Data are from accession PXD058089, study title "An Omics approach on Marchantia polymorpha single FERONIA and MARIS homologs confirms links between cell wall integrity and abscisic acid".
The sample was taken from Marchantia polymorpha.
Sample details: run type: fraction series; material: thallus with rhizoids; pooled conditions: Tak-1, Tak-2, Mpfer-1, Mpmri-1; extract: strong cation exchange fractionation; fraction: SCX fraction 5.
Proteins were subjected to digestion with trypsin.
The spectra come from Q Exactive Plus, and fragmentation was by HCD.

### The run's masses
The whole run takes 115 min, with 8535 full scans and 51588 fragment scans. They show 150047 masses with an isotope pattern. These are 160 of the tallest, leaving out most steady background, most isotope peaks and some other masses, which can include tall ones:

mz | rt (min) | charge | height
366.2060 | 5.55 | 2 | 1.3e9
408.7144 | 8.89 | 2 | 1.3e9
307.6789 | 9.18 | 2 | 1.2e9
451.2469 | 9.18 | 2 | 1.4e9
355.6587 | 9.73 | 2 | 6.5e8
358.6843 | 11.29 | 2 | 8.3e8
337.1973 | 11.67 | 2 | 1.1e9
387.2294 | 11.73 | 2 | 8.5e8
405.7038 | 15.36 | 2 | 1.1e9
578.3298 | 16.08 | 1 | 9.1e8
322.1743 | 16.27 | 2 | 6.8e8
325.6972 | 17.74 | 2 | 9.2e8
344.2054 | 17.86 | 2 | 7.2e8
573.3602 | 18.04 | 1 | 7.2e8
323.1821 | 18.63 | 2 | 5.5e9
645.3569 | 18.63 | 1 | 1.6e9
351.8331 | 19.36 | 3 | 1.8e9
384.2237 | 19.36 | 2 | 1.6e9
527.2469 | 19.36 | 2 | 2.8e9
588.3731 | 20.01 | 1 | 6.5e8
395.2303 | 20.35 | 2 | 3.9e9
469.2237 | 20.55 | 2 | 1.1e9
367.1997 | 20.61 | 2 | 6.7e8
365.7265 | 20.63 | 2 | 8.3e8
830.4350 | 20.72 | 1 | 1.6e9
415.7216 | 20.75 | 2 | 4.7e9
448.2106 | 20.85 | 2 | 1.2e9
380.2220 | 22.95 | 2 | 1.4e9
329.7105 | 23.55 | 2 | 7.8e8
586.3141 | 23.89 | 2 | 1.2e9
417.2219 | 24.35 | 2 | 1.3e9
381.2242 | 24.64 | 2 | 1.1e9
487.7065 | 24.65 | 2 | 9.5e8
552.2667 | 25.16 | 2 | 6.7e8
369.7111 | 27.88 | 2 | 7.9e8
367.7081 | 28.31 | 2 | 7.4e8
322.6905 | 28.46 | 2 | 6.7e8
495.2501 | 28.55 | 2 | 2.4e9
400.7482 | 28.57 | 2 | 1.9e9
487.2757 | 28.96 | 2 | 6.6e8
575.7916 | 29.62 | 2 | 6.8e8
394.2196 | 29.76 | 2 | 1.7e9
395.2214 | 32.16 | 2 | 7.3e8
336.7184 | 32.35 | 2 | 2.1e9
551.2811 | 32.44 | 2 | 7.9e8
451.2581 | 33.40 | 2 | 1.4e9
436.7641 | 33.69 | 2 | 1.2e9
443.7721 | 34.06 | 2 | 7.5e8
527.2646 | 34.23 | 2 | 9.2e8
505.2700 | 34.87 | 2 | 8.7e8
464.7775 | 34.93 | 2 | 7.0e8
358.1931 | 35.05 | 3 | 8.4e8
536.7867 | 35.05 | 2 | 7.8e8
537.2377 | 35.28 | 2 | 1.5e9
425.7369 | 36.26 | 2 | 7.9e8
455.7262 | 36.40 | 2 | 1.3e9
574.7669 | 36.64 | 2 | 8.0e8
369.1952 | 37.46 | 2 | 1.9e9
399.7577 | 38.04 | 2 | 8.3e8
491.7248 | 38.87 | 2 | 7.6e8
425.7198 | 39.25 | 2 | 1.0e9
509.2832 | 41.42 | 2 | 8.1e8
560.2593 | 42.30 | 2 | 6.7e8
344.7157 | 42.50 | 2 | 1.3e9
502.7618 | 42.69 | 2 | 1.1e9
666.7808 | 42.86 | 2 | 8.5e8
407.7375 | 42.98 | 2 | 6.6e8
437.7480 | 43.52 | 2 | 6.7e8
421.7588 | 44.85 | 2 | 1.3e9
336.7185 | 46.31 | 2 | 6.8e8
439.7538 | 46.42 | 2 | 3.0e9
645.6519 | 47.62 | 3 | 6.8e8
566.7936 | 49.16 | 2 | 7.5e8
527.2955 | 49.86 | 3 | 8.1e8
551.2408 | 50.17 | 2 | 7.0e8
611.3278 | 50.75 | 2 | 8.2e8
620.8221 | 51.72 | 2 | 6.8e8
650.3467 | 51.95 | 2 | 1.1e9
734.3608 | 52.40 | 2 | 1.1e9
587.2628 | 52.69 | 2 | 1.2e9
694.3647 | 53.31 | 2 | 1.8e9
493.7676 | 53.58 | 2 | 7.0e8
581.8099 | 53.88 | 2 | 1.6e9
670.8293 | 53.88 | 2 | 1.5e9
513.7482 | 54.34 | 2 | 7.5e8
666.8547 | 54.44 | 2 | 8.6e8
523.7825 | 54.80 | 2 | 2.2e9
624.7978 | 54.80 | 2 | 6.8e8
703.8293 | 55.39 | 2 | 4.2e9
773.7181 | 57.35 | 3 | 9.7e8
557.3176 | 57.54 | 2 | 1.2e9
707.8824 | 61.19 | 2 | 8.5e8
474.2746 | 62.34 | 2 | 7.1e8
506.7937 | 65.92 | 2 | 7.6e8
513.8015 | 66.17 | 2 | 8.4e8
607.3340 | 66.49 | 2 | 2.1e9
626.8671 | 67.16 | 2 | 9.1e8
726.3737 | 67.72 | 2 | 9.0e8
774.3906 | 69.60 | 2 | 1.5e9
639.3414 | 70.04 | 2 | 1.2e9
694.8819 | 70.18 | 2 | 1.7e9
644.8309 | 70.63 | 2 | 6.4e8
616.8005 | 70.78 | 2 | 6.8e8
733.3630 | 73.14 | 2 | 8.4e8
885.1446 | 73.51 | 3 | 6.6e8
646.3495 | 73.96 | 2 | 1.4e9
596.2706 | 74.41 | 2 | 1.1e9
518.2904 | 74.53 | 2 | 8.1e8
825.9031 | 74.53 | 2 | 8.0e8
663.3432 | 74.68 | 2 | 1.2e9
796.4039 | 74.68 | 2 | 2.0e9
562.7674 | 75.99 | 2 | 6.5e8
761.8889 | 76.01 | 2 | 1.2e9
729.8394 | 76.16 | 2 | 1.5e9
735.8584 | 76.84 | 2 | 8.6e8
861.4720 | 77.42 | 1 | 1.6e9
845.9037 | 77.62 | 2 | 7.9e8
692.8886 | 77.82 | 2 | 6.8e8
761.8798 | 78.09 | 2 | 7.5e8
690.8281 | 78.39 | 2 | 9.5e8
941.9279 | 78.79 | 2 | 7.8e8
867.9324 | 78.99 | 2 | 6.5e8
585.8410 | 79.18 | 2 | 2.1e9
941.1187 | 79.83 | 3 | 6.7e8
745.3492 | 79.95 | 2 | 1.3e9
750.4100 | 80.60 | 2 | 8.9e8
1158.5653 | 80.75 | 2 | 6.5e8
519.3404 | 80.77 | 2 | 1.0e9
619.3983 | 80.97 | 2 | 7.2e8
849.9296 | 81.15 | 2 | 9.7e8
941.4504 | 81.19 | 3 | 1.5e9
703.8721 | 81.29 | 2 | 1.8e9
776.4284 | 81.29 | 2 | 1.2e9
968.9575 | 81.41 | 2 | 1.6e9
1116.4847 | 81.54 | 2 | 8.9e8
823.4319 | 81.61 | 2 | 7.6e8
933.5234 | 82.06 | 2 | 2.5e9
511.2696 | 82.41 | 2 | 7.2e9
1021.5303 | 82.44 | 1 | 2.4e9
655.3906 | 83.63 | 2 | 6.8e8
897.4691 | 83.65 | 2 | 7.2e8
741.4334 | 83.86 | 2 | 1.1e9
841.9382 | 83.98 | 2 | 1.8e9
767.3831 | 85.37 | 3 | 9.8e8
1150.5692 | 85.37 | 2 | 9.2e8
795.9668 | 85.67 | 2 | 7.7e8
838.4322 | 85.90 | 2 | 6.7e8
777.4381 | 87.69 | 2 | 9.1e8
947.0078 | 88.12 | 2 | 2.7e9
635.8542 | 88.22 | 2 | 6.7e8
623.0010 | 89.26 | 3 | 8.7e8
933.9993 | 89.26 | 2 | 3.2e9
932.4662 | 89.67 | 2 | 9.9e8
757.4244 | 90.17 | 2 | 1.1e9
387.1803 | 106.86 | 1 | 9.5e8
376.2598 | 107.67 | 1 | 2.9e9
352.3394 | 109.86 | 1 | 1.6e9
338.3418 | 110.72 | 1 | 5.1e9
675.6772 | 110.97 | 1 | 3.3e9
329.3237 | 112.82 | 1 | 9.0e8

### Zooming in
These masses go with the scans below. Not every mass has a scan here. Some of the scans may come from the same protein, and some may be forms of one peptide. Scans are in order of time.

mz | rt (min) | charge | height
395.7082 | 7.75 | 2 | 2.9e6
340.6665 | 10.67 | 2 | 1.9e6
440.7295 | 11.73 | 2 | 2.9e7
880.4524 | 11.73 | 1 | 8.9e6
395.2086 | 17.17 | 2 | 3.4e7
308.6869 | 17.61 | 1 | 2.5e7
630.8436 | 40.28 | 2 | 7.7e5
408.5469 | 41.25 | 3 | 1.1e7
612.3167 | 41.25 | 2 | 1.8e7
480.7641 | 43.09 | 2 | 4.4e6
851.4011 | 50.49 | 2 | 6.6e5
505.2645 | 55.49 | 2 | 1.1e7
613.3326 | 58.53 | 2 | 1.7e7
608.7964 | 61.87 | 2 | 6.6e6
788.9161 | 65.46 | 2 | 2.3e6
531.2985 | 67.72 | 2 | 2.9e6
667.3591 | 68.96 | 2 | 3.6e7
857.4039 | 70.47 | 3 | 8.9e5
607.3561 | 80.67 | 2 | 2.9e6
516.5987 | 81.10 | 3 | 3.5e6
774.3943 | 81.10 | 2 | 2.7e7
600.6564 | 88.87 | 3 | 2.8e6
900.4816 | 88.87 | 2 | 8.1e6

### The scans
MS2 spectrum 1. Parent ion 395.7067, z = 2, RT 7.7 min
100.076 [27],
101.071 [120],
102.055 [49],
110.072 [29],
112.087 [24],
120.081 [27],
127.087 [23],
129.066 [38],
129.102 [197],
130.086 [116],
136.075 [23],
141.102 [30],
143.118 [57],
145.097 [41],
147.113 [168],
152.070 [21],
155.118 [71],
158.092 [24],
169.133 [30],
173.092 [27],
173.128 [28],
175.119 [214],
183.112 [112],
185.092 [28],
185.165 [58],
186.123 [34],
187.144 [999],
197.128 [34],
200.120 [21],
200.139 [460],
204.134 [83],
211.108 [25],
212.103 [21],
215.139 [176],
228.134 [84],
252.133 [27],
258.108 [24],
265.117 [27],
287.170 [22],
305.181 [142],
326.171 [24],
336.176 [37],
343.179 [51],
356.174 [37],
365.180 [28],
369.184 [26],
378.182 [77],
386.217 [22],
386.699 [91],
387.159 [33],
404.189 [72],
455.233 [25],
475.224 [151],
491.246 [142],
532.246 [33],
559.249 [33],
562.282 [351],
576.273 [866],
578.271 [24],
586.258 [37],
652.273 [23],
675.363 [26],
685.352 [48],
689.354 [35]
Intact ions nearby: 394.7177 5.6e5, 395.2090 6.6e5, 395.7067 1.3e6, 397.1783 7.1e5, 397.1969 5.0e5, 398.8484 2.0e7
Suggested sequence: TLTANDR (confidence 99%)
Protein: Protein kinase domain-containing protein (Mp_7g09760, A0AAF6BXW0)
Explained peaks: 187.144 = a2; 576.273 = y5; 175.119 = y1; 215.139 = b2; 475.224 = y4; 386.699 = prec-H2O++; 404.189 = y3; 145.097 = internal TA-CO; 336.176 = y6-H2O++; 689.354 = y6; 197.128 = b2-H2O; 387.159 = y3-NH3; 559.249 = y5-NH3; 173.092 = internal TA; 158.092 = y1-NH3; 112.087 = imm(R-NH3)

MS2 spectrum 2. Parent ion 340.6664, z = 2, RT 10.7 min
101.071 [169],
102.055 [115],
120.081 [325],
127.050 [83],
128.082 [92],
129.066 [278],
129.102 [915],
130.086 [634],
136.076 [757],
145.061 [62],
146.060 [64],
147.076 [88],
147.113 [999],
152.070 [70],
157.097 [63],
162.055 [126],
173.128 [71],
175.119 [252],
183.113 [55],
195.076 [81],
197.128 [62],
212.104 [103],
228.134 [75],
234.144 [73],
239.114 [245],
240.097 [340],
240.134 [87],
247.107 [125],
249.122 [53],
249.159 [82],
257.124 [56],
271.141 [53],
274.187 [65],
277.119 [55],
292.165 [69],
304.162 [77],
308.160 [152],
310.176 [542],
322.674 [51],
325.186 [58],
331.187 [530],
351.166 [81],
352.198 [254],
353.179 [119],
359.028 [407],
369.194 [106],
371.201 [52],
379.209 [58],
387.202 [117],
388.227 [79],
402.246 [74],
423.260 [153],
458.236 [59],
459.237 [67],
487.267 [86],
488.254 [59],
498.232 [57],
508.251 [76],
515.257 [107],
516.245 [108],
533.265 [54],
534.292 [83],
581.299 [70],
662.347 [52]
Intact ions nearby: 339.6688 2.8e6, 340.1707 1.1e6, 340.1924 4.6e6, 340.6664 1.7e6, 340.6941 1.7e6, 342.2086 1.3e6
Suggested sequence: not identified

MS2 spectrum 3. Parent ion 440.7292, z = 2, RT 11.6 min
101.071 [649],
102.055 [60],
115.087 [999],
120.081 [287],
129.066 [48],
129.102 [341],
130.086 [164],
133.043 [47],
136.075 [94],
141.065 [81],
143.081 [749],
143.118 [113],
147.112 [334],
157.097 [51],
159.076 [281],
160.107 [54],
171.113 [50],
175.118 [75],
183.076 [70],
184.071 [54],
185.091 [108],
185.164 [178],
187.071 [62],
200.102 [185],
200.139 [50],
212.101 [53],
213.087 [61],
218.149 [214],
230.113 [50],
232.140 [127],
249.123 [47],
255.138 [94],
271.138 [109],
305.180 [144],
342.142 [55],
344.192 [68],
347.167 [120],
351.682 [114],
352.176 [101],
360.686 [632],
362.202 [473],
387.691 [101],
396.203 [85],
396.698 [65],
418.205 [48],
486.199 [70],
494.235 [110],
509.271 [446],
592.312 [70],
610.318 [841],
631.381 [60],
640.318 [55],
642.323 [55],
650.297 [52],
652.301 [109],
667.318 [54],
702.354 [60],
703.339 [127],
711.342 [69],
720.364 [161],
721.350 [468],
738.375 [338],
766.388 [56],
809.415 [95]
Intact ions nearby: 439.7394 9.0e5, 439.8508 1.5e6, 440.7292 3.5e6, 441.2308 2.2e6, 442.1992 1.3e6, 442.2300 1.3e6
Suggested sequence: AAQTFGSAK (confidence 99%)
Protein: Uncharacterized protein (AXG93_4698s1110, A0A176VJF9)
Explained peaks: 115.087 = a2; 610.318 = y6; 143.081 = b2; 101.071 = imm(Q); 360.686 = y7-H2O++; 362.202 = y4; 721.350 = y7-NH3; 509.271 = y5; 129.102 = y1-H2O; 738.375 = y7; 147.112 = y1; 120.081 = imm(F); 159.076 = internal SA; 218.149 = y2; 200.102 = internal AQ; 130.086 = y1-NH3; 720.364 = y7-H2O; 305.180 = y3; 271.138 = b3; 809.415 = y8; 255.138 = y5++; 396.203 = y8-H2O++; 141.065 = internal SA-H2O; 592.312 = y6-H2O; 344.192 = y4-H2O; 396.698 = y8-NH3++; 212.101 = internal QT-H2O; 230.113 = internal QT; 200.139 = y2-H2O; 249.123 = internal TF

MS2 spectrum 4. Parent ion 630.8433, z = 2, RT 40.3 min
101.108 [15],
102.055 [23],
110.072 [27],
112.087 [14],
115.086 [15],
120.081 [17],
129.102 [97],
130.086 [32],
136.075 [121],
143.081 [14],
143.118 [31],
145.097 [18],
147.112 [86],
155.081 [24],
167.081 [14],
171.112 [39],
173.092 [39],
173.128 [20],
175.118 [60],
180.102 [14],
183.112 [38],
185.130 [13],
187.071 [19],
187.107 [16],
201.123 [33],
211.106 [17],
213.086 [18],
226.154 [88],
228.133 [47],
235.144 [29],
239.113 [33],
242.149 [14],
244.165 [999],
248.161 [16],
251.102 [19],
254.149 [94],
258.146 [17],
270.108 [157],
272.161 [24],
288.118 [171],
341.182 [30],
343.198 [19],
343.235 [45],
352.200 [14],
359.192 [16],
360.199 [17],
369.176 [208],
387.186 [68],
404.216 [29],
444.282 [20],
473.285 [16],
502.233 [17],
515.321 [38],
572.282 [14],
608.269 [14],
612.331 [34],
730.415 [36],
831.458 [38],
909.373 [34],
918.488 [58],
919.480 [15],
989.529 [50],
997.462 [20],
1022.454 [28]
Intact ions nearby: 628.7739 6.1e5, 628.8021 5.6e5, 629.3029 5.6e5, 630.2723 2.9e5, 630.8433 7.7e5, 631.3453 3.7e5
Suggested sequence: ATVASTVGAVQEK (confidence 99%)
Protein: Uncharacterized protein (AXG93_4698s1110, A0A176VJF9)
Explained peaks: 244.165 = a3; 129.102 = y1-H2O; 254.149 = b3-H2O; 147.112 = y1; 387.186 = y3-NH3; 918.488 = y9; 989.529 = y10; 228.133 = internal VQ; 173.092 = b2; 171.112 = internal VA; 831.458 = y8; 183.112 = internal TV-H2O; 730.415 = y7; 612.331 = b7-H2O; 201.123 = internal TV; 130.086 = y1-NH3; 143.118 = internal VA-CO; 404.216 = y3; 272.161 = b3; 155.081 = b2-H2O; 102.055 = imm(E); 173.128 = internal TV-CO; 343.198 = b4; 145.097 = a2; 258.146 = y2-H2O; 359.192 = internal TVAS; 101.108 = imm(K)

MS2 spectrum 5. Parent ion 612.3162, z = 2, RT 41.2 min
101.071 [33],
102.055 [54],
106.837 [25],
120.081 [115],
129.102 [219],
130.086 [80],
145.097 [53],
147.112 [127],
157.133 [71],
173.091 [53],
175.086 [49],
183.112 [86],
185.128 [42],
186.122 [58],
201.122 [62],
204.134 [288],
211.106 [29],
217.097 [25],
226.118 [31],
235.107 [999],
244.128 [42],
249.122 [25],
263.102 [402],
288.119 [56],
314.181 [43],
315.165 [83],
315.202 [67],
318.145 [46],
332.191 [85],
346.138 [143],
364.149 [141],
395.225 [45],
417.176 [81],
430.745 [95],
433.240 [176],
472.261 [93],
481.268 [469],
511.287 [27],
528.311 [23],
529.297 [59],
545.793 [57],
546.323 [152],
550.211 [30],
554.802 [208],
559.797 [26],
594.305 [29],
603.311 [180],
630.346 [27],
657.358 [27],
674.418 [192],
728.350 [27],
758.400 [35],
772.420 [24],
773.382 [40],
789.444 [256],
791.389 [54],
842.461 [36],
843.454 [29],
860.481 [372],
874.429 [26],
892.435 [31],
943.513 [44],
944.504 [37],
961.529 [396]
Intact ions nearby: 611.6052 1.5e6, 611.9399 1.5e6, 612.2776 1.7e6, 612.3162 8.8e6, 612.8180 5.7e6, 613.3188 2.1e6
Suggested sequence: DFTADKLTQGK (confidence 99%)
Protein: Uncharacterized protein (AXG93_4698s1110, A0A176VJF9)
Explained peaks: 235.107 = a2; 481.268 = y9++; 263.102 = b2; 961.529 = y9; 860.481 = y8; 204.134 = y2; 789.444 = y7; 129.102 = y1-H2O; 554.802 = y10++; 674.418 = y6; 603.311 = prec-H2O++; 433.240 = y4; 546.323 = y5; 346.138 = b3-H2O; 364.149 = b3; 147.112 = y1; 120.081 = imm(F); 430.745 = y8++; 472.261 = y9-H2O++; 332.191 = y3; 315.165 = y3-NH3; 417.176 = b4-H2O; 130.086 = y1-NH3; 529.297 = y5-NH3; 186.122 = y2-H2O; 545.793 = y10-H2O++; 288.119 = internal TAD; 791.389 = b7; 173.091 = internal TA; 145.097 = internal TA-CO; 395.225 = y7++; 943.513 = y9-H2O; 314.181 = y3-H2O; 244.128 = internal DK; 773.382 = b7-H2O; 944.504 = y9-NH3; 101.071 = imm(Q); 892.435 = b8; 550.211 = b5; 843.454 = y8-NH3; 874.429 = b8-H2O; 249.122 = internal FT; 772.420 = y7-NH3; 528.311 = y5-H2O

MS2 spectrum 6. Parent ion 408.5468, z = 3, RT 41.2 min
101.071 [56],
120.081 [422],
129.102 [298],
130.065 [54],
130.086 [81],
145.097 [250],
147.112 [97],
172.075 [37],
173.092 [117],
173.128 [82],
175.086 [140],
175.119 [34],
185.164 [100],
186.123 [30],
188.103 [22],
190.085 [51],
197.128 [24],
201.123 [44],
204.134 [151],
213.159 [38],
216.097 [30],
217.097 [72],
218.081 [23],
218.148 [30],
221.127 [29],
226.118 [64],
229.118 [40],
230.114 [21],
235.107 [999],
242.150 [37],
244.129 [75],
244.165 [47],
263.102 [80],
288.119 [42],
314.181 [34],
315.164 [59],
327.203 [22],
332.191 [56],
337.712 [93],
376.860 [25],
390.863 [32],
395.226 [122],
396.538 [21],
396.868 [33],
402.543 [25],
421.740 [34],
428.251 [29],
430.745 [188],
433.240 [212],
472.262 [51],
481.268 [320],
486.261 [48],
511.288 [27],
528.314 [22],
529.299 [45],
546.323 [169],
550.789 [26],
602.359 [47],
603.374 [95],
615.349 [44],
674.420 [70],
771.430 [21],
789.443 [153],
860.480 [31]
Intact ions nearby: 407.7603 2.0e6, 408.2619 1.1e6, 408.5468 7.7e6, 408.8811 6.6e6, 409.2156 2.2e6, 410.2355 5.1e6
Same neutral mass as scan 5, at another charge and at about the same time. Recurring here: that scan's y4, y5, y6, y7, y7++, y8, y8++ and y9++.
Suggested sequence: DFTADKLTQGK (confidence 99%)
Protein: Uncharacterized protein (AXG93_4698s1110, A0A176VJF9)
Explained peaks: 235.107 = a2; 120.081 = imm(F); 481.268 = y9++; 129.102 = y1-H2O; 145.097 = internal TA-CO; 433.240 = y4; 430.745 = y8++; 546.323 = y5; 789.443 = y7; 204.134 = y2; 395.226 = y7++; 173.092 = internal TA; 147.112 = y1; 337.712 = y6++; 130.086 = y1-NH3; 263.102 = b2; 244.129 = internal DK; 674.420 = y6; 315.164 = y3-NH3; 332.191 = y3; 101.071 = imm(Q); 472.262 = y9-H2O++; 529.299 = y5-NH3; 288.119 = internal TAD; 314.181 = y3-H2O; 421.740 = y8-H2O++; 860.480 = y8; 186.123 = y2-H2O; 428.251 = internal ADKL; 402.543 = prec-H2O+++; 528.314 = y5-H2O; 230.114 = internal TQ; 771.430 = y7-H2O

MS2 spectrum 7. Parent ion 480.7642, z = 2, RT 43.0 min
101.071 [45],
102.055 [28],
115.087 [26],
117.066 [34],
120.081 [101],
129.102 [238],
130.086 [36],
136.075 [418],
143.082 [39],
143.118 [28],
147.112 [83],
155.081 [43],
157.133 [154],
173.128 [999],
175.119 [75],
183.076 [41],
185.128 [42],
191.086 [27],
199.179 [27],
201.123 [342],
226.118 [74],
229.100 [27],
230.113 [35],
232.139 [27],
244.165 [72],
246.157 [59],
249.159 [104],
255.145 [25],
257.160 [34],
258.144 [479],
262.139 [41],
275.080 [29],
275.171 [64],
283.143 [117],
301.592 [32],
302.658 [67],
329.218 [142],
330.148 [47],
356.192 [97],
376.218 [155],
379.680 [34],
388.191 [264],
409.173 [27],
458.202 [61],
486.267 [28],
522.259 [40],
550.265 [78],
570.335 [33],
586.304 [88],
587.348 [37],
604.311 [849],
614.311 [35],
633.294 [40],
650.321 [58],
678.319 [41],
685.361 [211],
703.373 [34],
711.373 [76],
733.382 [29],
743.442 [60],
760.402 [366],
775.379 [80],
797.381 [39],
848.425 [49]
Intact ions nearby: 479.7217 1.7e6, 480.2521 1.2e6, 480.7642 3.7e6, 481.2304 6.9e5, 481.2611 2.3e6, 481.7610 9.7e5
Suggested sequence: SLGVPMTQK (confidence 99%)
Protein: Phosphatidic acid phosphatase type 2/haloperoxidase domain-containing protein (AXG93_909s1160, A0A176VHM0)
Explained peaks: 173.128 = a2; 604.311 = y5; 258.144 = b3; 760.402 = y7; 201.123 = b2; 129.102 = y1-H2O; 376.218 = y3; 586.304 = y5-H2O; 147.112 = y1; 302.658 = y5++; 275.171 = y2; 330.148 = internal PMT; 101.071 = imm(Q); 797.381 = b8-NH3; 130.086 = y1-NH3; 230.113 = internal TQ; 257.160 = y2-H2O; 703.373 = y6; 229.100 = internal PM

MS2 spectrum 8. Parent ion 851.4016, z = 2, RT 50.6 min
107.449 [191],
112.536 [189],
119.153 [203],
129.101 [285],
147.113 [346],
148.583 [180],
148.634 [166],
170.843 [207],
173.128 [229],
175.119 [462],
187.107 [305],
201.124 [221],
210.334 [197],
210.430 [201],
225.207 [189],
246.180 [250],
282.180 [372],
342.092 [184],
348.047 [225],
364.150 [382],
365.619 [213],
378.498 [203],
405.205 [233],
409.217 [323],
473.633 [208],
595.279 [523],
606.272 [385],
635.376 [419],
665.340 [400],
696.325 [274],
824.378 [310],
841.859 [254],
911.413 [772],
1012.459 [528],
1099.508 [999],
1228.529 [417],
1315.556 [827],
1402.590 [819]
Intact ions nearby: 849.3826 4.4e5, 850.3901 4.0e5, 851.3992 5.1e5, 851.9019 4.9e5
Suggested sequence: VSLSSESTSQTGESFR (confidence 99%)
Protein: Protein kinase domain-containing protein (Mp_7g09760, A0AAF6BXW0)
Explained peaks: 1099.508 = y10; 1315.556 = y12; 1402.590 = y13; 911.413 = y8; 1012.459 = y9; 595.279 = y5; 175.119 = y1; 1228.529 = y11; 364.150 = internal ESF; 282.180 = b3-H2O; 409.217 = y3; 824.378 = y7; 187.107 = b2; 696.325 = y6; 173.128 = internal SL-CO; 201.124 = internal SL

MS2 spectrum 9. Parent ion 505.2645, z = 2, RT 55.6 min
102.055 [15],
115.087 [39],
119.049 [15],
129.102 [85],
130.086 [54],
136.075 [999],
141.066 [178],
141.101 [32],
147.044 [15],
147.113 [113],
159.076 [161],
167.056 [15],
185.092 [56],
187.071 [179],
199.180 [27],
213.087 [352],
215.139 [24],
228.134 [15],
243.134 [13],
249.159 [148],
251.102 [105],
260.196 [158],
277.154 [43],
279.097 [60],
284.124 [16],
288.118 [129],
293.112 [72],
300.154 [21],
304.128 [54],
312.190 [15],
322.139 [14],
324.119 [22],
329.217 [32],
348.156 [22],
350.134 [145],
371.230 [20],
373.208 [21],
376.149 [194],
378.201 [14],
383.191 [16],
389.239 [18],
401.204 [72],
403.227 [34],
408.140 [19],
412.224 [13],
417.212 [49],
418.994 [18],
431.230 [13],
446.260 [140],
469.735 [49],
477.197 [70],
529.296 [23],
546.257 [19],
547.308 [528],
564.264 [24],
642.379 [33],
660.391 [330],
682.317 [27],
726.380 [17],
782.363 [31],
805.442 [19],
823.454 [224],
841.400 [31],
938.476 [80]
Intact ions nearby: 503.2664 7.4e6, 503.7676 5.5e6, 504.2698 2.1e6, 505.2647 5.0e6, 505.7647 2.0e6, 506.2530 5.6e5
Suggested sequence: ADYLTGELK (confidence 99%)
Protein: Carboxypeptidase (AXG93_1405s1010, A0A176VPR0)
Explained peaks: 136.075 = imm(Y); 547.308 = y5; 660.391 = y6; 823.454 = y7; 187.071 = b2; 159.076 = a2; 260.196 = y2; 249.159 = internal YL-CO; 350.134 = b3; 446.260 = y4; 288.118 = internal TGE; 147.113 = y1; 251.102 = internal DY-CO; 129.102 = y1-H2O; 938.476 = y8; 401.204 = internal LTGE; 279.097 = internal DY; 130.086 = y1-NH3; 277.154 = internal YL; 403.227 = y7-H2O++; 642.379 = y6-H2O; 215.139 = internal LT; 564.264 = b5; 529.296 = y5-H2O; 300.154 = internal GEL; 371.230 = y3-H2O; 805.442 = y7-H2O; 546.257 = b5-H2O; 389.239 = y3; 102.055 = imm(E); 378.201 = internal YLT; 322.139 = a3; 243.134 = internal EL

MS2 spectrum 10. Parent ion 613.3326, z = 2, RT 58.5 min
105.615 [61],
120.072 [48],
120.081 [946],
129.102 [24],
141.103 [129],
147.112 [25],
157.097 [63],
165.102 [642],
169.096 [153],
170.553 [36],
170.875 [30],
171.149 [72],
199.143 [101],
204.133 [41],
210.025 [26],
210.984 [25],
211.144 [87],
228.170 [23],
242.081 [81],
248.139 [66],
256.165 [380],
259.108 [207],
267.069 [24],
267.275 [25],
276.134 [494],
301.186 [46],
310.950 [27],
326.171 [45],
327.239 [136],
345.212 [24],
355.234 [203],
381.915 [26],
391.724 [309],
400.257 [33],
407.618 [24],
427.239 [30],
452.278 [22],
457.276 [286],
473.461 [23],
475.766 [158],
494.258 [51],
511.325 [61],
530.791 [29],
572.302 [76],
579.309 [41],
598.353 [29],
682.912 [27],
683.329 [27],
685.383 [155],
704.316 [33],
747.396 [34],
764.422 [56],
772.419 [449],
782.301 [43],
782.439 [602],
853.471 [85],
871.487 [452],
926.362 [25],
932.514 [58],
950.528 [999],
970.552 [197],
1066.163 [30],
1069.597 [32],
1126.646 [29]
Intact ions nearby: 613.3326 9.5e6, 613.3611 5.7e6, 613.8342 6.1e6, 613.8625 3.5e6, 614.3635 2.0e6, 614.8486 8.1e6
Suggested sequence: FQPAPLDGPVGK (confidence 99%)
Protein: Phosphatidic acid phosphatase type 2/haloperoxidase domain-containing protein (AXG93_909s1160, A0A176VHM0)
Explained peaks: 950.528 = y10; 120.081 = imm(F); 782.439 = y8; 276.134 = b2; 391.724 = y8++; 457.276 = y5; 259.108 = b2-NH3; 475.766 = y10++; 685.383 = y7; 169.096 = internal PA; 141.103 = internal PA-CO; 211.144 = internal PL; 853.471 = y9; 572.302 = y6; 248.139 = a2; 157.097 = internal VG; 932.514 = y10-H2O; 764.422 = y8-H2O; 494.258 = internal PAPLD; 326.171 = internal PLD; 579.309 = internal PLDGPV; 204.133 = y2; 400.257 = y4; 427.239 = y9++; 530.791 = y11-H2O++; 147.112 = y1; 129.102 = y1-H2O

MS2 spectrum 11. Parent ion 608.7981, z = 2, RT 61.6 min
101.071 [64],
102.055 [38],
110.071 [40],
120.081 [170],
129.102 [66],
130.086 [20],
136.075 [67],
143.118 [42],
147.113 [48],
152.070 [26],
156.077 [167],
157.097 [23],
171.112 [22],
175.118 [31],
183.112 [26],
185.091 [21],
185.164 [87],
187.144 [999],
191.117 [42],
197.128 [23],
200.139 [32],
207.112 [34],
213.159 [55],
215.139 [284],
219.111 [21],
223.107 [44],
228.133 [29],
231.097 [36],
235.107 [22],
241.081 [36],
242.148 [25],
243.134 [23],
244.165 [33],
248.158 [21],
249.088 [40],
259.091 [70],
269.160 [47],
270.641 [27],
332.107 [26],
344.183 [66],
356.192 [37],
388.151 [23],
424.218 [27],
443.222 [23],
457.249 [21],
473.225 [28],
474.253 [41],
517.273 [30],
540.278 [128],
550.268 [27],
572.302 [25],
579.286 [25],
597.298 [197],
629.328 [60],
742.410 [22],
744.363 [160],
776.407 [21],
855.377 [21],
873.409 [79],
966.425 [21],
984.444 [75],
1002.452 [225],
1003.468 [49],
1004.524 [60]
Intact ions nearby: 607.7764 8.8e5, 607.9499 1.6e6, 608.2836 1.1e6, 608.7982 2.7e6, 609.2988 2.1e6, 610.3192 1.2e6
Suggested sequence: TIEEFGPSSIH (confidence 99%)
Protein: Uncharacterized protein (AXG93_3384s1120, A0A176WEG3)
Explained peaks: 187.144 = a2; 215.139 = b2; 1002.452 = y9; 597.298 = y6; 120.081 = imm(F); 156.077 = y1; 744.363 = y7; 540.278 = y5; 873.409 = y8; 984.444 = y9-H2O; 259.091 = internal EE; 344.183 = b3; 269.160 = y2; 110.071 = imm(H); 102.055 = imm(E); 356.192 = y3; 231.097 = internal EE-CO; 241.081 = internal EE-H2O; 473.225 = b4; 270.641 = y5++; 579.286 = y6-H2O; 197.128 = b2-H2O; 157.097 = internal PS-CO; 243.134 = internal IE; 443.222 = y4; 185.091 = internal PS

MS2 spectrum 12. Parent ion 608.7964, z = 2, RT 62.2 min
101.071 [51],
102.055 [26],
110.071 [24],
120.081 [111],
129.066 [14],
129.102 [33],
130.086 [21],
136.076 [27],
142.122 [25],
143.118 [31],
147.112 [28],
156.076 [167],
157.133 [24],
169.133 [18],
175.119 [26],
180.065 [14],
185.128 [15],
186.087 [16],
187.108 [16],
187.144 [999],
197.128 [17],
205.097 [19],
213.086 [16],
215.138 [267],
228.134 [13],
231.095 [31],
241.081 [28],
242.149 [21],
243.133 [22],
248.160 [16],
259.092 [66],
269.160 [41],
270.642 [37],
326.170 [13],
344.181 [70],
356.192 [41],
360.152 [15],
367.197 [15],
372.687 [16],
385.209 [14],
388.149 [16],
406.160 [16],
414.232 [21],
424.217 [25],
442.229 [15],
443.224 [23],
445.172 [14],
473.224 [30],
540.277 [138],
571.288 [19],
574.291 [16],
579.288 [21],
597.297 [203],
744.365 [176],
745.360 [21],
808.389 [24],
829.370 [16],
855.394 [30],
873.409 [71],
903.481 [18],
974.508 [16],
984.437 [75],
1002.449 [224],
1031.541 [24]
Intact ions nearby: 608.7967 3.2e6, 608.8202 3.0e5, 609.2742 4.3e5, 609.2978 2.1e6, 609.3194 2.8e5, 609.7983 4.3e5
Same precursor as scan 11. The peaks in common include scan 11's y3, y4, y5, y5++, y6, y7, y8 and y9.
Suggested sequence: TIEEFGPSSIH (confidence 99%)
Protein: Uncharacterized protein (AXG93_3384s1120, A0A176WEG3)
Explained peaks: 187.144 = a2; 215.138 = b2; 1002.449 = y9; 597.297 = y6; 744.365 = y7; 156.076 = y1; 540.277 = y5; 120.081 = imm(F); 984.437 = y9-H2O; 873.409 = y8; 344.181 = b3; 259.092 = internal EE; 269.160 = y2; 356.192 = y3; 270.642 = y5++; 231.095 = internal EE-CO; 855.394 = y8-H2O; 473.224 = b4; 241.081 = internal EE-H2O; 102.055 = imm(E); 110.071 = imm(H); 443.224 = y4; 243.133 = internal IE; 579.288 = y6-H2O; 205.097 = internal FG; 197.128 = b2-H2O; 372.687 = y7++; 406.160 = internal EEF; 388.149 = internal EEF-H2O; 385.209 = internal PSSI; 326.170 = b3-H2O

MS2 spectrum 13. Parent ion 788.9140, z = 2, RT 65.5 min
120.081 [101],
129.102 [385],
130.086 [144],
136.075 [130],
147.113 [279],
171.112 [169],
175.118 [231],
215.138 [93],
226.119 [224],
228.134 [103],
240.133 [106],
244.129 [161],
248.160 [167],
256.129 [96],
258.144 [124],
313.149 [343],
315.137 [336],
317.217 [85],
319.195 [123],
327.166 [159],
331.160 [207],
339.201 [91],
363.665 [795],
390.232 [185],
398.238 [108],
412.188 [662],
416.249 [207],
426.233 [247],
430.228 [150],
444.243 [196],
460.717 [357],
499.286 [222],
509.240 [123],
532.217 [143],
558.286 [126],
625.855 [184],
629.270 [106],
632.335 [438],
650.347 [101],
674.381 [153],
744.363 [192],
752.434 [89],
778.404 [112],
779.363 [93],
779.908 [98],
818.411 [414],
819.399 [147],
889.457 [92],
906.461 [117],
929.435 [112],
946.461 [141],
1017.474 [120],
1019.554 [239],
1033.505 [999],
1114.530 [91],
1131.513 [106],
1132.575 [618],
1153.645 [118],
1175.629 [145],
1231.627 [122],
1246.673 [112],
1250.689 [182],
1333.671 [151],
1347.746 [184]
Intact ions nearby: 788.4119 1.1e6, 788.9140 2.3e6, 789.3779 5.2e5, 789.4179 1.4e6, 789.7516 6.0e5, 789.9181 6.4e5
Suggested sequence: DKSAGVLQQGFEAVK (confidence 90%)
Protein: Uncharacterized protein (AXG93_4698s1110, A0A176VJF9)
Explained peaks: 632.335 = y6-H2O; 129.102 = y1-H2O; 313.149 = b3-H2O; 147.113 = y1; 1019.554 = y9; 226.119 = b2-H2O; 331.160 = b3; 244.129 = b2; 1175.629 = y11; 130.086 = y1-NH3; 558.286 = b6; 906.461 = y8; 1246.673 = y12; 778.404 = y7; 398.238 = internal GVLQ; 228.134 = internal AGV; 650.347 = y6; 120.081 = imm(F); 779.908 = prec-H2O++; 317.217 = y3
Further peaks fit a co-eluting peptide: IGSSVVSQWGNAAATK [z=2] - 171.112 = b2; 248.160 = y2; 258.144 = b3; 319.195 = y3; 390.232 = y4; 444.243 = b5; 818.411 = y8; 1033.505 = y10; 1132.575 = y11

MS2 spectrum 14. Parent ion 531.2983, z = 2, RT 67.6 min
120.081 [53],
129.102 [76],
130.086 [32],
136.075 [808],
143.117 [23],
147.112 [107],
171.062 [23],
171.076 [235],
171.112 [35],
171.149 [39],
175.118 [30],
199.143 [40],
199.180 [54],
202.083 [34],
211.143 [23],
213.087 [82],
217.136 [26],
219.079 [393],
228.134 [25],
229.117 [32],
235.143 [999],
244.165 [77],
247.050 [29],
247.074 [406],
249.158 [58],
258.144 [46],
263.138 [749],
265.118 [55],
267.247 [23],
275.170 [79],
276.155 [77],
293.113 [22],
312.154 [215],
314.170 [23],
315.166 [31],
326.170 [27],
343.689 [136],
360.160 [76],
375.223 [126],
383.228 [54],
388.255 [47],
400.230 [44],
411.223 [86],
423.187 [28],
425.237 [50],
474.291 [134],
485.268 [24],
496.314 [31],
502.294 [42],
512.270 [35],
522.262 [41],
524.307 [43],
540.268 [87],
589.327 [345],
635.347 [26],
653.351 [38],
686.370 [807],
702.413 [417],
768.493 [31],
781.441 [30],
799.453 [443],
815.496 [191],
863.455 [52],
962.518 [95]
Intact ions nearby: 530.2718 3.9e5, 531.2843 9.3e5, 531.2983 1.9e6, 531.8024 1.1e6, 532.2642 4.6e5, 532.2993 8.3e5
Suggested sequence: VYLPDVVEK (confidence 99%)
Protein: DUF7953 domain-containing protein (AXG93_2079s1070, A0A176VS29)
Explained peaks: 235.143 = a2; 136.075 = imm(Y); 686.370 = y6; 263.138 = b2; 799.453 = y7; 312.154 = internal PDV; 343.689 = y6++; 474.291 = y4; 375.223 = y3; 147.112 = y1; 962.518 = y8; 540.268 = internal PDVVE; 411.223 = internal PDVV; 213.087 = internal PD; 276.155 = y2; 129.102 = y1-H2O; 425.237 = internal LPDV; 258.144 = y2-H2O; 400.230 = y7++; 199.143 = internal VV; 171.149 = internal VV-CO; 229.117 = internal VE; 130.086 = y1-NH3; 781.441 = y7-H2O; 326.170 = internal LPD; 211.143 = internal LP; 314.170 = internal DVV

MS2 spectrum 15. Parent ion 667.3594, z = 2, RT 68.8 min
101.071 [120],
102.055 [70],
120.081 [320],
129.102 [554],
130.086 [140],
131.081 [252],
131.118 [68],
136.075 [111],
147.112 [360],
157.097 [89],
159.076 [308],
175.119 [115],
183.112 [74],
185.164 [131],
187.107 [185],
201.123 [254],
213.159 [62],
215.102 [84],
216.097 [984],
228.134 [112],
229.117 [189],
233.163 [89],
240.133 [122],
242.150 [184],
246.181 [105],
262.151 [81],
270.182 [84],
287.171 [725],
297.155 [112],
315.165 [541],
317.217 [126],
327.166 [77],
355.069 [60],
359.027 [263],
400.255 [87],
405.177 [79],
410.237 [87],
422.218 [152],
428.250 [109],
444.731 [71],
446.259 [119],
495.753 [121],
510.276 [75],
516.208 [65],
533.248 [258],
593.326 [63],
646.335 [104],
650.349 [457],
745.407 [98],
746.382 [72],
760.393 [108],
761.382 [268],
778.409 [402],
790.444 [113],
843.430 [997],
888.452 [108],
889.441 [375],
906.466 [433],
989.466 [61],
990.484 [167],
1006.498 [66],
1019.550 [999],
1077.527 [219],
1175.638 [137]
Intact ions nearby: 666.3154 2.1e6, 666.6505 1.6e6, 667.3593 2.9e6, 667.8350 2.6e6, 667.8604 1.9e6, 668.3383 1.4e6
Relative to scan 13, the neutral mass is about 243.11 Da lighter. Recurring here: scan 13's y1, y3, y6, y7, y8, y9 and y11.
Suggested sequence: SAGVLQQGFEAVK (confidence 99%)
Protein: Uncharacterized protein (AXG93_4698s1110, A0A176VJF9)
Explained peaks: 1019.550 = y9; 216.097 = b3; 287.171 = a4; 129.102 = y1-H2O; 315.165 = b4; 650.349 = y6; 906.466 = y8; 778.409 = y7; 889.441 = y8-NH3; 147.112 = y1; 120.081 = imm(F); 159.076 = b2; 761.382 = y7-NH3; 131.081 = a2; 242.150 = internal LQ; 130.086 = y1-NH3; 1175.638 = y11; 185.164 = internal VL-CO; 317.217 = y3; 101.071 = imm(Q); 446.259 = y4; 228.134 = internal AGV; 297.155 = b4-H2O; 428.250 = b5; 760.393 = y7-H2O; 888.452 = b9; 246.181 = y2; 157.097 = internal GV; 410.237 = b5-H2O; 400.255 = a5; 270.182 = internal GVL; 405.177 = internal GFEA; 510.276 = y9++; 444.731 = y8-H2O++; 102.055 = imm(E); 593.326 = y5; 213.159 = internal VL

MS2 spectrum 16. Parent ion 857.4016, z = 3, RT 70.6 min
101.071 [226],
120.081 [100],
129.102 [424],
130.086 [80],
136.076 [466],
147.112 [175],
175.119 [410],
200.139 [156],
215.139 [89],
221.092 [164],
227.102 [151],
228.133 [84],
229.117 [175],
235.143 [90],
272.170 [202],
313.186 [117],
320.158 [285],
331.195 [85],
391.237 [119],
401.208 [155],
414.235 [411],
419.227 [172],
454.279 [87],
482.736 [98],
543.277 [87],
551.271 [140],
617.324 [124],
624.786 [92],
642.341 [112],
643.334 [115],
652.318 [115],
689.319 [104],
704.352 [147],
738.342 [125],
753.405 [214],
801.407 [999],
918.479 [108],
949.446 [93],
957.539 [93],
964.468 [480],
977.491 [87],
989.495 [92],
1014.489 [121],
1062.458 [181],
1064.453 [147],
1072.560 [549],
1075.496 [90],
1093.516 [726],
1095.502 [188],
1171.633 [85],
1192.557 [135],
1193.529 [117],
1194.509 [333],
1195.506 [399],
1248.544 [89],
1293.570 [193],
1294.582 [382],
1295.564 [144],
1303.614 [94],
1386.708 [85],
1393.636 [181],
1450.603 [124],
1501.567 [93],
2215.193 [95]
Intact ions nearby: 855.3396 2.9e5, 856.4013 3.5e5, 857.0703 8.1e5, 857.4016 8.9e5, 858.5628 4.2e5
Suggested sequence: AKVDPELTC(cam)SM(ox)QVEYPSEELAR with an M+2 precursor (confidence 95%)
Protein: Uncharacterized protein (AXG93_3384s1120, A0A176WEG3)
Explained peaks: 801.407 = y7; 1093.516 = y9; 964.468 = y8; 136.076 = imm(Y); 414.235 = b4; 175.119 = y1; 101.071 = imm(Q); 753.405 = b7; 229.117 = internal VE; 419.227 = b8-NH3++; 200.139 = b2; 401.208 = y7++; 227.102 = internal PE; 704.352 = y6; 551.271 = b10++; 738.342 = b13++; 617.324 = y5; 1014.489 = b9; 652.318 = y11-NH3++; 482.736 = y8++; 1303.614 = y11-NH3; 624.786 = b11++; 1075.496 = y9-H2O; 1248.544 = b11; 215.139 = internal LT; 228.133 = internal QV

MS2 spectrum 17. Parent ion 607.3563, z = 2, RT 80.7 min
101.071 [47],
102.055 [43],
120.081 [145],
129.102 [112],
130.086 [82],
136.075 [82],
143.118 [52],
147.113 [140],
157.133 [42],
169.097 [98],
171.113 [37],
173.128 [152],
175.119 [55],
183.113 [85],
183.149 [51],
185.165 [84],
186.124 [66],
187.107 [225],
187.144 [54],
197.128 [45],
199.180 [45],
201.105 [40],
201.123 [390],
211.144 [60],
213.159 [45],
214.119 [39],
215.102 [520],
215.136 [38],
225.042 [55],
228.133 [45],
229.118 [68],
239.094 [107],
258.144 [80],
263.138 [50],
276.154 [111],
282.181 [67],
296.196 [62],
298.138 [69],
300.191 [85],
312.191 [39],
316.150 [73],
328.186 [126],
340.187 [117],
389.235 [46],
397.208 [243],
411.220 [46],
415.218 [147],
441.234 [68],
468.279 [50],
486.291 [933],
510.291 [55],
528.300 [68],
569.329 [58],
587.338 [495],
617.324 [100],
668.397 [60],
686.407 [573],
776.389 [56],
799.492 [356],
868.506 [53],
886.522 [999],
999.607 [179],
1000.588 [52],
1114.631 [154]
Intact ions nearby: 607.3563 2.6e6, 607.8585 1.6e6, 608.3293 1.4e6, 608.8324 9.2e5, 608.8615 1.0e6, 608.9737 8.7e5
Suggested sequence: VDISLVTPLEK (confidence 99%)
Protein: Uncharacterized protein (AXG93_3791s1090, A0A176WPX4)
Explained peaks: 886.522 = y8; 486.291 = y4; 686.407 = y6; 215.102 = b2; 587.338 = y5; 201.123 = internal IS; 799.492 = y7; 397.208 = b4-H2O; 187.107 = a2; 999.607 = y9; 1114.631 = y10; 173.128 = internal IS-CO; 415.218 = b4; 147.113 = y1; 328.186 = b3; 340.187 = internal PLE; 129.102 = y1-H2O; 276.154 = y2; 183.113 = internal IS-H2O; 300.191 = a3; 185.165 = internal LV-CO; 130.086 = y1-NH3; 258.144 = y2-H2O; 316.150 = internal DIS; 298.138 = internal DIS-H2O; 229.118 = internal DI; 441.234 = internal TPLE; 528.300 = b5; 211.144 = internal PL; 668.397 = y6-H2O; 569.329 = y5-H2O; 510.291 = b5-H2O; 868.506 = y8-H2O; 183.149 = internal PL-CO; 468.279 = y4-H2O; 389.235 = y3; 213.159 = internal LV; 102.055 = imm(E); 312.191 = internal TPL

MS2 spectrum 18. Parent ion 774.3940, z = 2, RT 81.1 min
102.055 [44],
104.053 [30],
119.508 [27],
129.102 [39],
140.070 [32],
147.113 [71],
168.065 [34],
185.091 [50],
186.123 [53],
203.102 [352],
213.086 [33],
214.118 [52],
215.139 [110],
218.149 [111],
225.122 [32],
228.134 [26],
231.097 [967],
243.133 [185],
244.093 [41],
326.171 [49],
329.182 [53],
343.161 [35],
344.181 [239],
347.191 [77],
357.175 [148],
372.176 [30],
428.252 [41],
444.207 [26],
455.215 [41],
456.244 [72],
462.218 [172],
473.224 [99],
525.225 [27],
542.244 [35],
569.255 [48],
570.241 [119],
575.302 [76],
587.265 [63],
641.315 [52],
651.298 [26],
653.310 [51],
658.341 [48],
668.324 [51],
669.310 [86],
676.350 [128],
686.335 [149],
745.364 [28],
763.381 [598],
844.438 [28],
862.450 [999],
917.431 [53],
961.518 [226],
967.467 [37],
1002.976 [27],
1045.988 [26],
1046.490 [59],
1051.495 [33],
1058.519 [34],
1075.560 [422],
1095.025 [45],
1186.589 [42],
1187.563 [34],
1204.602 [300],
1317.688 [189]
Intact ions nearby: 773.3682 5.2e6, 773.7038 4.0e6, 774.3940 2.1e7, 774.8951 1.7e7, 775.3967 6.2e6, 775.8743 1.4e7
Suggested sequence: TELENVVSTIDEAK (confidence 99%)
Protein: Uncharacterized protein (AXG93_3384s1120, A0A176WEG3)
Explained peaks: 862.450 = y8; 231.097 = b2; 763.381 = y7; 1075.560 = y10; 203.102 = a2; 1204.602 = y11; 344.181 = b3; 961.518 = y9; 1317.688 = y12; 243.133 = internal EL; 462.218 = y4; 686.335 = b6; 357.175 = internal LEN; 676.350 = y6; 570.241 = b5-NH3; 218.149 = y2; 215.139 = internal TI; 473.224 = b4; 669.310 = b6-NH3; 347.191 = y3; 575.302 = y5; 456.244 = internal LENV; 147.113 = y1; 587.265 = b5; 186.123 = internal NV-CO; 329.182 = y3-H2O; 214.118 = internal NV; 668.324 = b6-H2O; 326.171 = b3-H2O; 658.341 = y6-H2O; 569.255 = b5-H2O; 102.055 = imm(E); 1186.589 = y11-H2O; 455.215 = b4-H2O; 244.093 = internal EN; 129.102 = y1-H2O; 343.161 = internal ENV; 213.086 = b2-H2O; 225.122 = internal EL-H2O; 372.176 = internal ELE; 844.438 = y8-H2O; 745.364 = y7-H2O; 444.207 = y4-H2O

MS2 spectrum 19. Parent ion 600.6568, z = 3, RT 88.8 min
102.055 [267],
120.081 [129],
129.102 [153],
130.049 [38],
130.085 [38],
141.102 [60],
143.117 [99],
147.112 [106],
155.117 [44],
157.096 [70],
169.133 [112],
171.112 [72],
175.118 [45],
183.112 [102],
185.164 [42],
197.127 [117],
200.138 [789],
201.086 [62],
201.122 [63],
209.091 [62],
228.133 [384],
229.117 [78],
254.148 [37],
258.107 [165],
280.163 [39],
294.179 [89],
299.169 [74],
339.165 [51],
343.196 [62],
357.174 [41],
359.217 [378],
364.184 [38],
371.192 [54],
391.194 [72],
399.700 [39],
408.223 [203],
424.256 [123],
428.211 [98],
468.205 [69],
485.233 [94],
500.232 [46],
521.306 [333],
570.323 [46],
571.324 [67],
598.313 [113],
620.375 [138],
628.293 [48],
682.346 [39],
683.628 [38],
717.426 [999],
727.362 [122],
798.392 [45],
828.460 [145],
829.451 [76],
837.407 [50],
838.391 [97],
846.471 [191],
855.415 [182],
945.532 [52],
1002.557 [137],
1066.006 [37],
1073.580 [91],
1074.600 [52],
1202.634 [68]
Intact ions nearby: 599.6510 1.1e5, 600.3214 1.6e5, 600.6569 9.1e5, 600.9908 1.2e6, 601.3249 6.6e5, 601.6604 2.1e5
Suggested sequence: NIAEGIEAGVEPVLNFK (confidence 99%)
Protein: Carboxypeptidase (AXG93_1405s1010, A0A176VPR0)
Explained peaks: 717.426 = y6; 200.138 = a2; 228.133 = b2; 359.217 = y6++; 521.306 = y4; 102.055 = imm(E); 408.223 = y3; 846.471 = y7; 855.415 = b9; 258.107 = internal AEG; 129.102 = y1-H2O; 828.460 = y7-H2O; 620.375 = y5; 1002.557 = y9; 120.081 = imm(F); 424.256 = internal PVLN; 727.362 = b7; 197.127 = internal PV; 598.313 = b6; 169.133 = internal PV-CO; 147.112 = y1; 143.117 = internal GI-CO; 428.211 = b4; 838.391 = b9-NH3; 485.233 = b5; 1073.580 = y10; 294.179 = y2; 229.117 = internal VE; 829.451 = y7-NH3; 299.169 = b3; 391.194 = y3-NH3; 171.112 = internal GI; 157.096 = internal GV; 468.205 = b5-NH3; 1202.634 = y11; 571.324 = internal PVLNF; 201.122 = internal VE-CO; 201.086 = internal AE; 371.192 = internal IAEG; 945.532 = y8; 837.407 = b9-H2O; 570.323 = a6; 798.392 = b8; 357.174 = internal EAGV; 130.085 = y1-NH3

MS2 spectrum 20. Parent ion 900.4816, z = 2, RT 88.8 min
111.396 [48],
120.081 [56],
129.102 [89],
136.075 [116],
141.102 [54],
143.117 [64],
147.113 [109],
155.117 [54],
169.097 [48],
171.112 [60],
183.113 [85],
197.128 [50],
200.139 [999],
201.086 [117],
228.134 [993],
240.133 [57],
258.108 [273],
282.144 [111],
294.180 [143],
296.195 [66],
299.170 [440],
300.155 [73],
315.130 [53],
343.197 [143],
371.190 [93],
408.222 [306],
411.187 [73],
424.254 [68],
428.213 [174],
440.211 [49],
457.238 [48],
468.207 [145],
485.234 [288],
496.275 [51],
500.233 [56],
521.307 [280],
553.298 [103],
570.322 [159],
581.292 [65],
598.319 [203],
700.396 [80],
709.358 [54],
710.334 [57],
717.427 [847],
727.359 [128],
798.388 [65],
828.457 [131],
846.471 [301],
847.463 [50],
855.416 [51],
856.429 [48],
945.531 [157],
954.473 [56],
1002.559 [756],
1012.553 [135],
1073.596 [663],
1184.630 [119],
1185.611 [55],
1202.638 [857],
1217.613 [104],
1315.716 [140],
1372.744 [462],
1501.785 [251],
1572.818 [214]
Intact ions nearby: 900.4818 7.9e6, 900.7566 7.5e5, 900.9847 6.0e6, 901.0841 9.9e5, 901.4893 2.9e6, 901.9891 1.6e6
Same neutral mass as scan 19, in a different charge state and at about the same time. Recurring here: scan 19's y3, y4, y6, y7, y8, y9, y10 and y11.
Suggested sequence: NIAEGIEAGVEPVLNFK (confidence 99%)
Protein: Carboxypeptidase (AXG93_1405s1010, A0A176VPR0)
Explained peaks: 200.139 = a2; 228.134 = b2; 1202.638 = y11; 717.427 = y6; 1002.559 = y9; 1073.596 = y10; 1372.744 = y13; 299.170 = b3; 408.222 = y3; 846.471 = y7; 485.234 = b5; 521.307 = y4; 258.108 = internal AEG; 1501.785 = y14; 1572.818 = y15; 598.319 = b6; 428.213 = b4; 570.322 = a6; 945.531 = y8; 468.207 = b5-NH3; 294.180 = y2; 1315.716 = y12; 828.457 = y7-H2O; 727.359 = b7; 1184.630 = y11-H2O; 201.086 = internal AE; 282.144 = b3-NH3; 147.113 = y1; 371.190 = internal IAEG; 129.102 = y1-H2O; 700.396 = y6-NH3; 411.187 = b4-NH3; 300.155 = internal EGI; 424.254 = internal PVLN; 581.292 = b6-NH3; 143.117 = internal GI-CO; 171.112 = internal GI; 710.334 = b7-NH3; 120.081 = imm(F); 1185.611 = y11-NH3; 855.416 = b9; 197.128 = internal PV; 457.238 = a5

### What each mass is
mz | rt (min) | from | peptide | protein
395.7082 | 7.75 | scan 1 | TLTANDR | Protein kinase domain-containing protein (A0AAF6BXW0)
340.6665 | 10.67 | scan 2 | not assigned | -
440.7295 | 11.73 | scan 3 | AAQTFGSAK | Uncharacterized protein (A0A176VJF9)
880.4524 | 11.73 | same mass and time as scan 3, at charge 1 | AAQTFGSAK | Uncharacterized protein (A0A176VJF9)
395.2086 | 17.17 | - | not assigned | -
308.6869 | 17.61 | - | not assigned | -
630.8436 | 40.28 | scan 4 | ATVASTVGAVQEK | Uncharacterized protein (A0A176VJF9)
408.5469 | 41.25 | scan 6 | DFTADKLTQGK | Uncharacterized protein (A0A176VJF9)
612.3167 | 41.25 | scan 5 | DFTADKLTQGK | Uncharacterized protein (A0A176VJF9)
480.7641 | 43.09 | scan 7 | SLGVPMTQK | Phosphatidic acid phosphatase type 2/haloperoxidase domain-containing protein (A0A176VHM0)
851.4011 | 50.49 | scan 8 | VSLSSESTSQTGESFR | Protein kinase domain-containing protein (A0AAF6BXW0)
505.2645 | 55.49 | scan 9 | ADYLTGELK | Carboxypeptidase (A0A176VPR0)
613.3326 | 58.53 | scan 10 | FQPAPLDGPVGK | Phosphatidic acid phosphatase type 2/haloperoxidase domain-containing protein (A0A176VHM0)
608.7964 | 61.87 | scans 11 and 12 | TIEEFGPSSIH | Uncharacterized protein (A0A176WEG3)
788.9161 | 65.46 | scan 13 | DKSAGVLQQGFEAVK | Uncharacterized protein (A0A176VJF9)
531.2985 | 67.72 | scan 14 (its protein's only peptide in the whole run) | VYLPDVVEK | DUF7953 domain-containing protein (A0A176VS29) (rests on one peptide)
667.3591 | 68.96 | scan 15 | SAGVLQQGFEAVK | Uncharacterized protein (A0A176VJF9)
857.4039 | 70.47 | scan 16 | AKVDPELTC(cam)SM(ox)QVEYPSEELAR with an M+2 precursor | Uncharacterized protein (A0A176WEG3)
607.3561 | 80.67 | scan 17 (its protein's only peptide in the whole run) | VDISLVTPLEK | Uncharacterized protein (A0A176WPX4) (rests on one peptide)
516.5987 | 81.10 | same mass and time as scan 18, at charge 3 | TELENVVSTIDEAK | Uncharacterized protein (A0A176WEG3)
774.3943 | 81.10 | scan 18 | TELENVVSTIDEAK | Uncharacterized protein (A0A176WEG3)
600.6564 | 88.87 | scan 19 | NIAEGIEAGVEPVLNFK | Carboxypeptidase (A0A176VPR0)
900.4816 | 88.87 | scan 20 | NIAEGIEAGVEPVLNFK | Carboxypeptidase (A0A176VPR0)

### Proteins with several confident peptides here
- Scans 1 and 8: 2 peptides of Protein kinase domain-containing protein (Mp_7g09760, A0AAF6BXW0). These scans cover residues 235-241 and 871-886 of its 911 residues.
- Scans 3, 4, 5, 6, 13 and 15: 5 peptides of Uncharacterized protein (AXG93_4698s1110, A0A176VJF9). These scans cover residues 78-99, 162-172 and 195-209 of its 227 residues.
- Scans 7 and 10: 2 peptides of Phosphatidic acid phosphatase type 2/haloperoxidase domain-containing protein (AXG93_909s1160, A0A176VHM0). These scans cover residues 155-166 and 345-353 of its 421 residues.
- Scans 9, 19 and 20: 2 peptides of Carboxypeptidase (AXG93_1405s1010, A0A176VPR0). These scans cover residues 199-207 and 249-265 of its 551 residues.
- Scans 11, 12, 16 and 18: 3 peptides of Uncharacterized protein (AXG93_3384s1120, A0A176WEG3). These scans cover residues 259-294 and 351-361 of its 365 residues.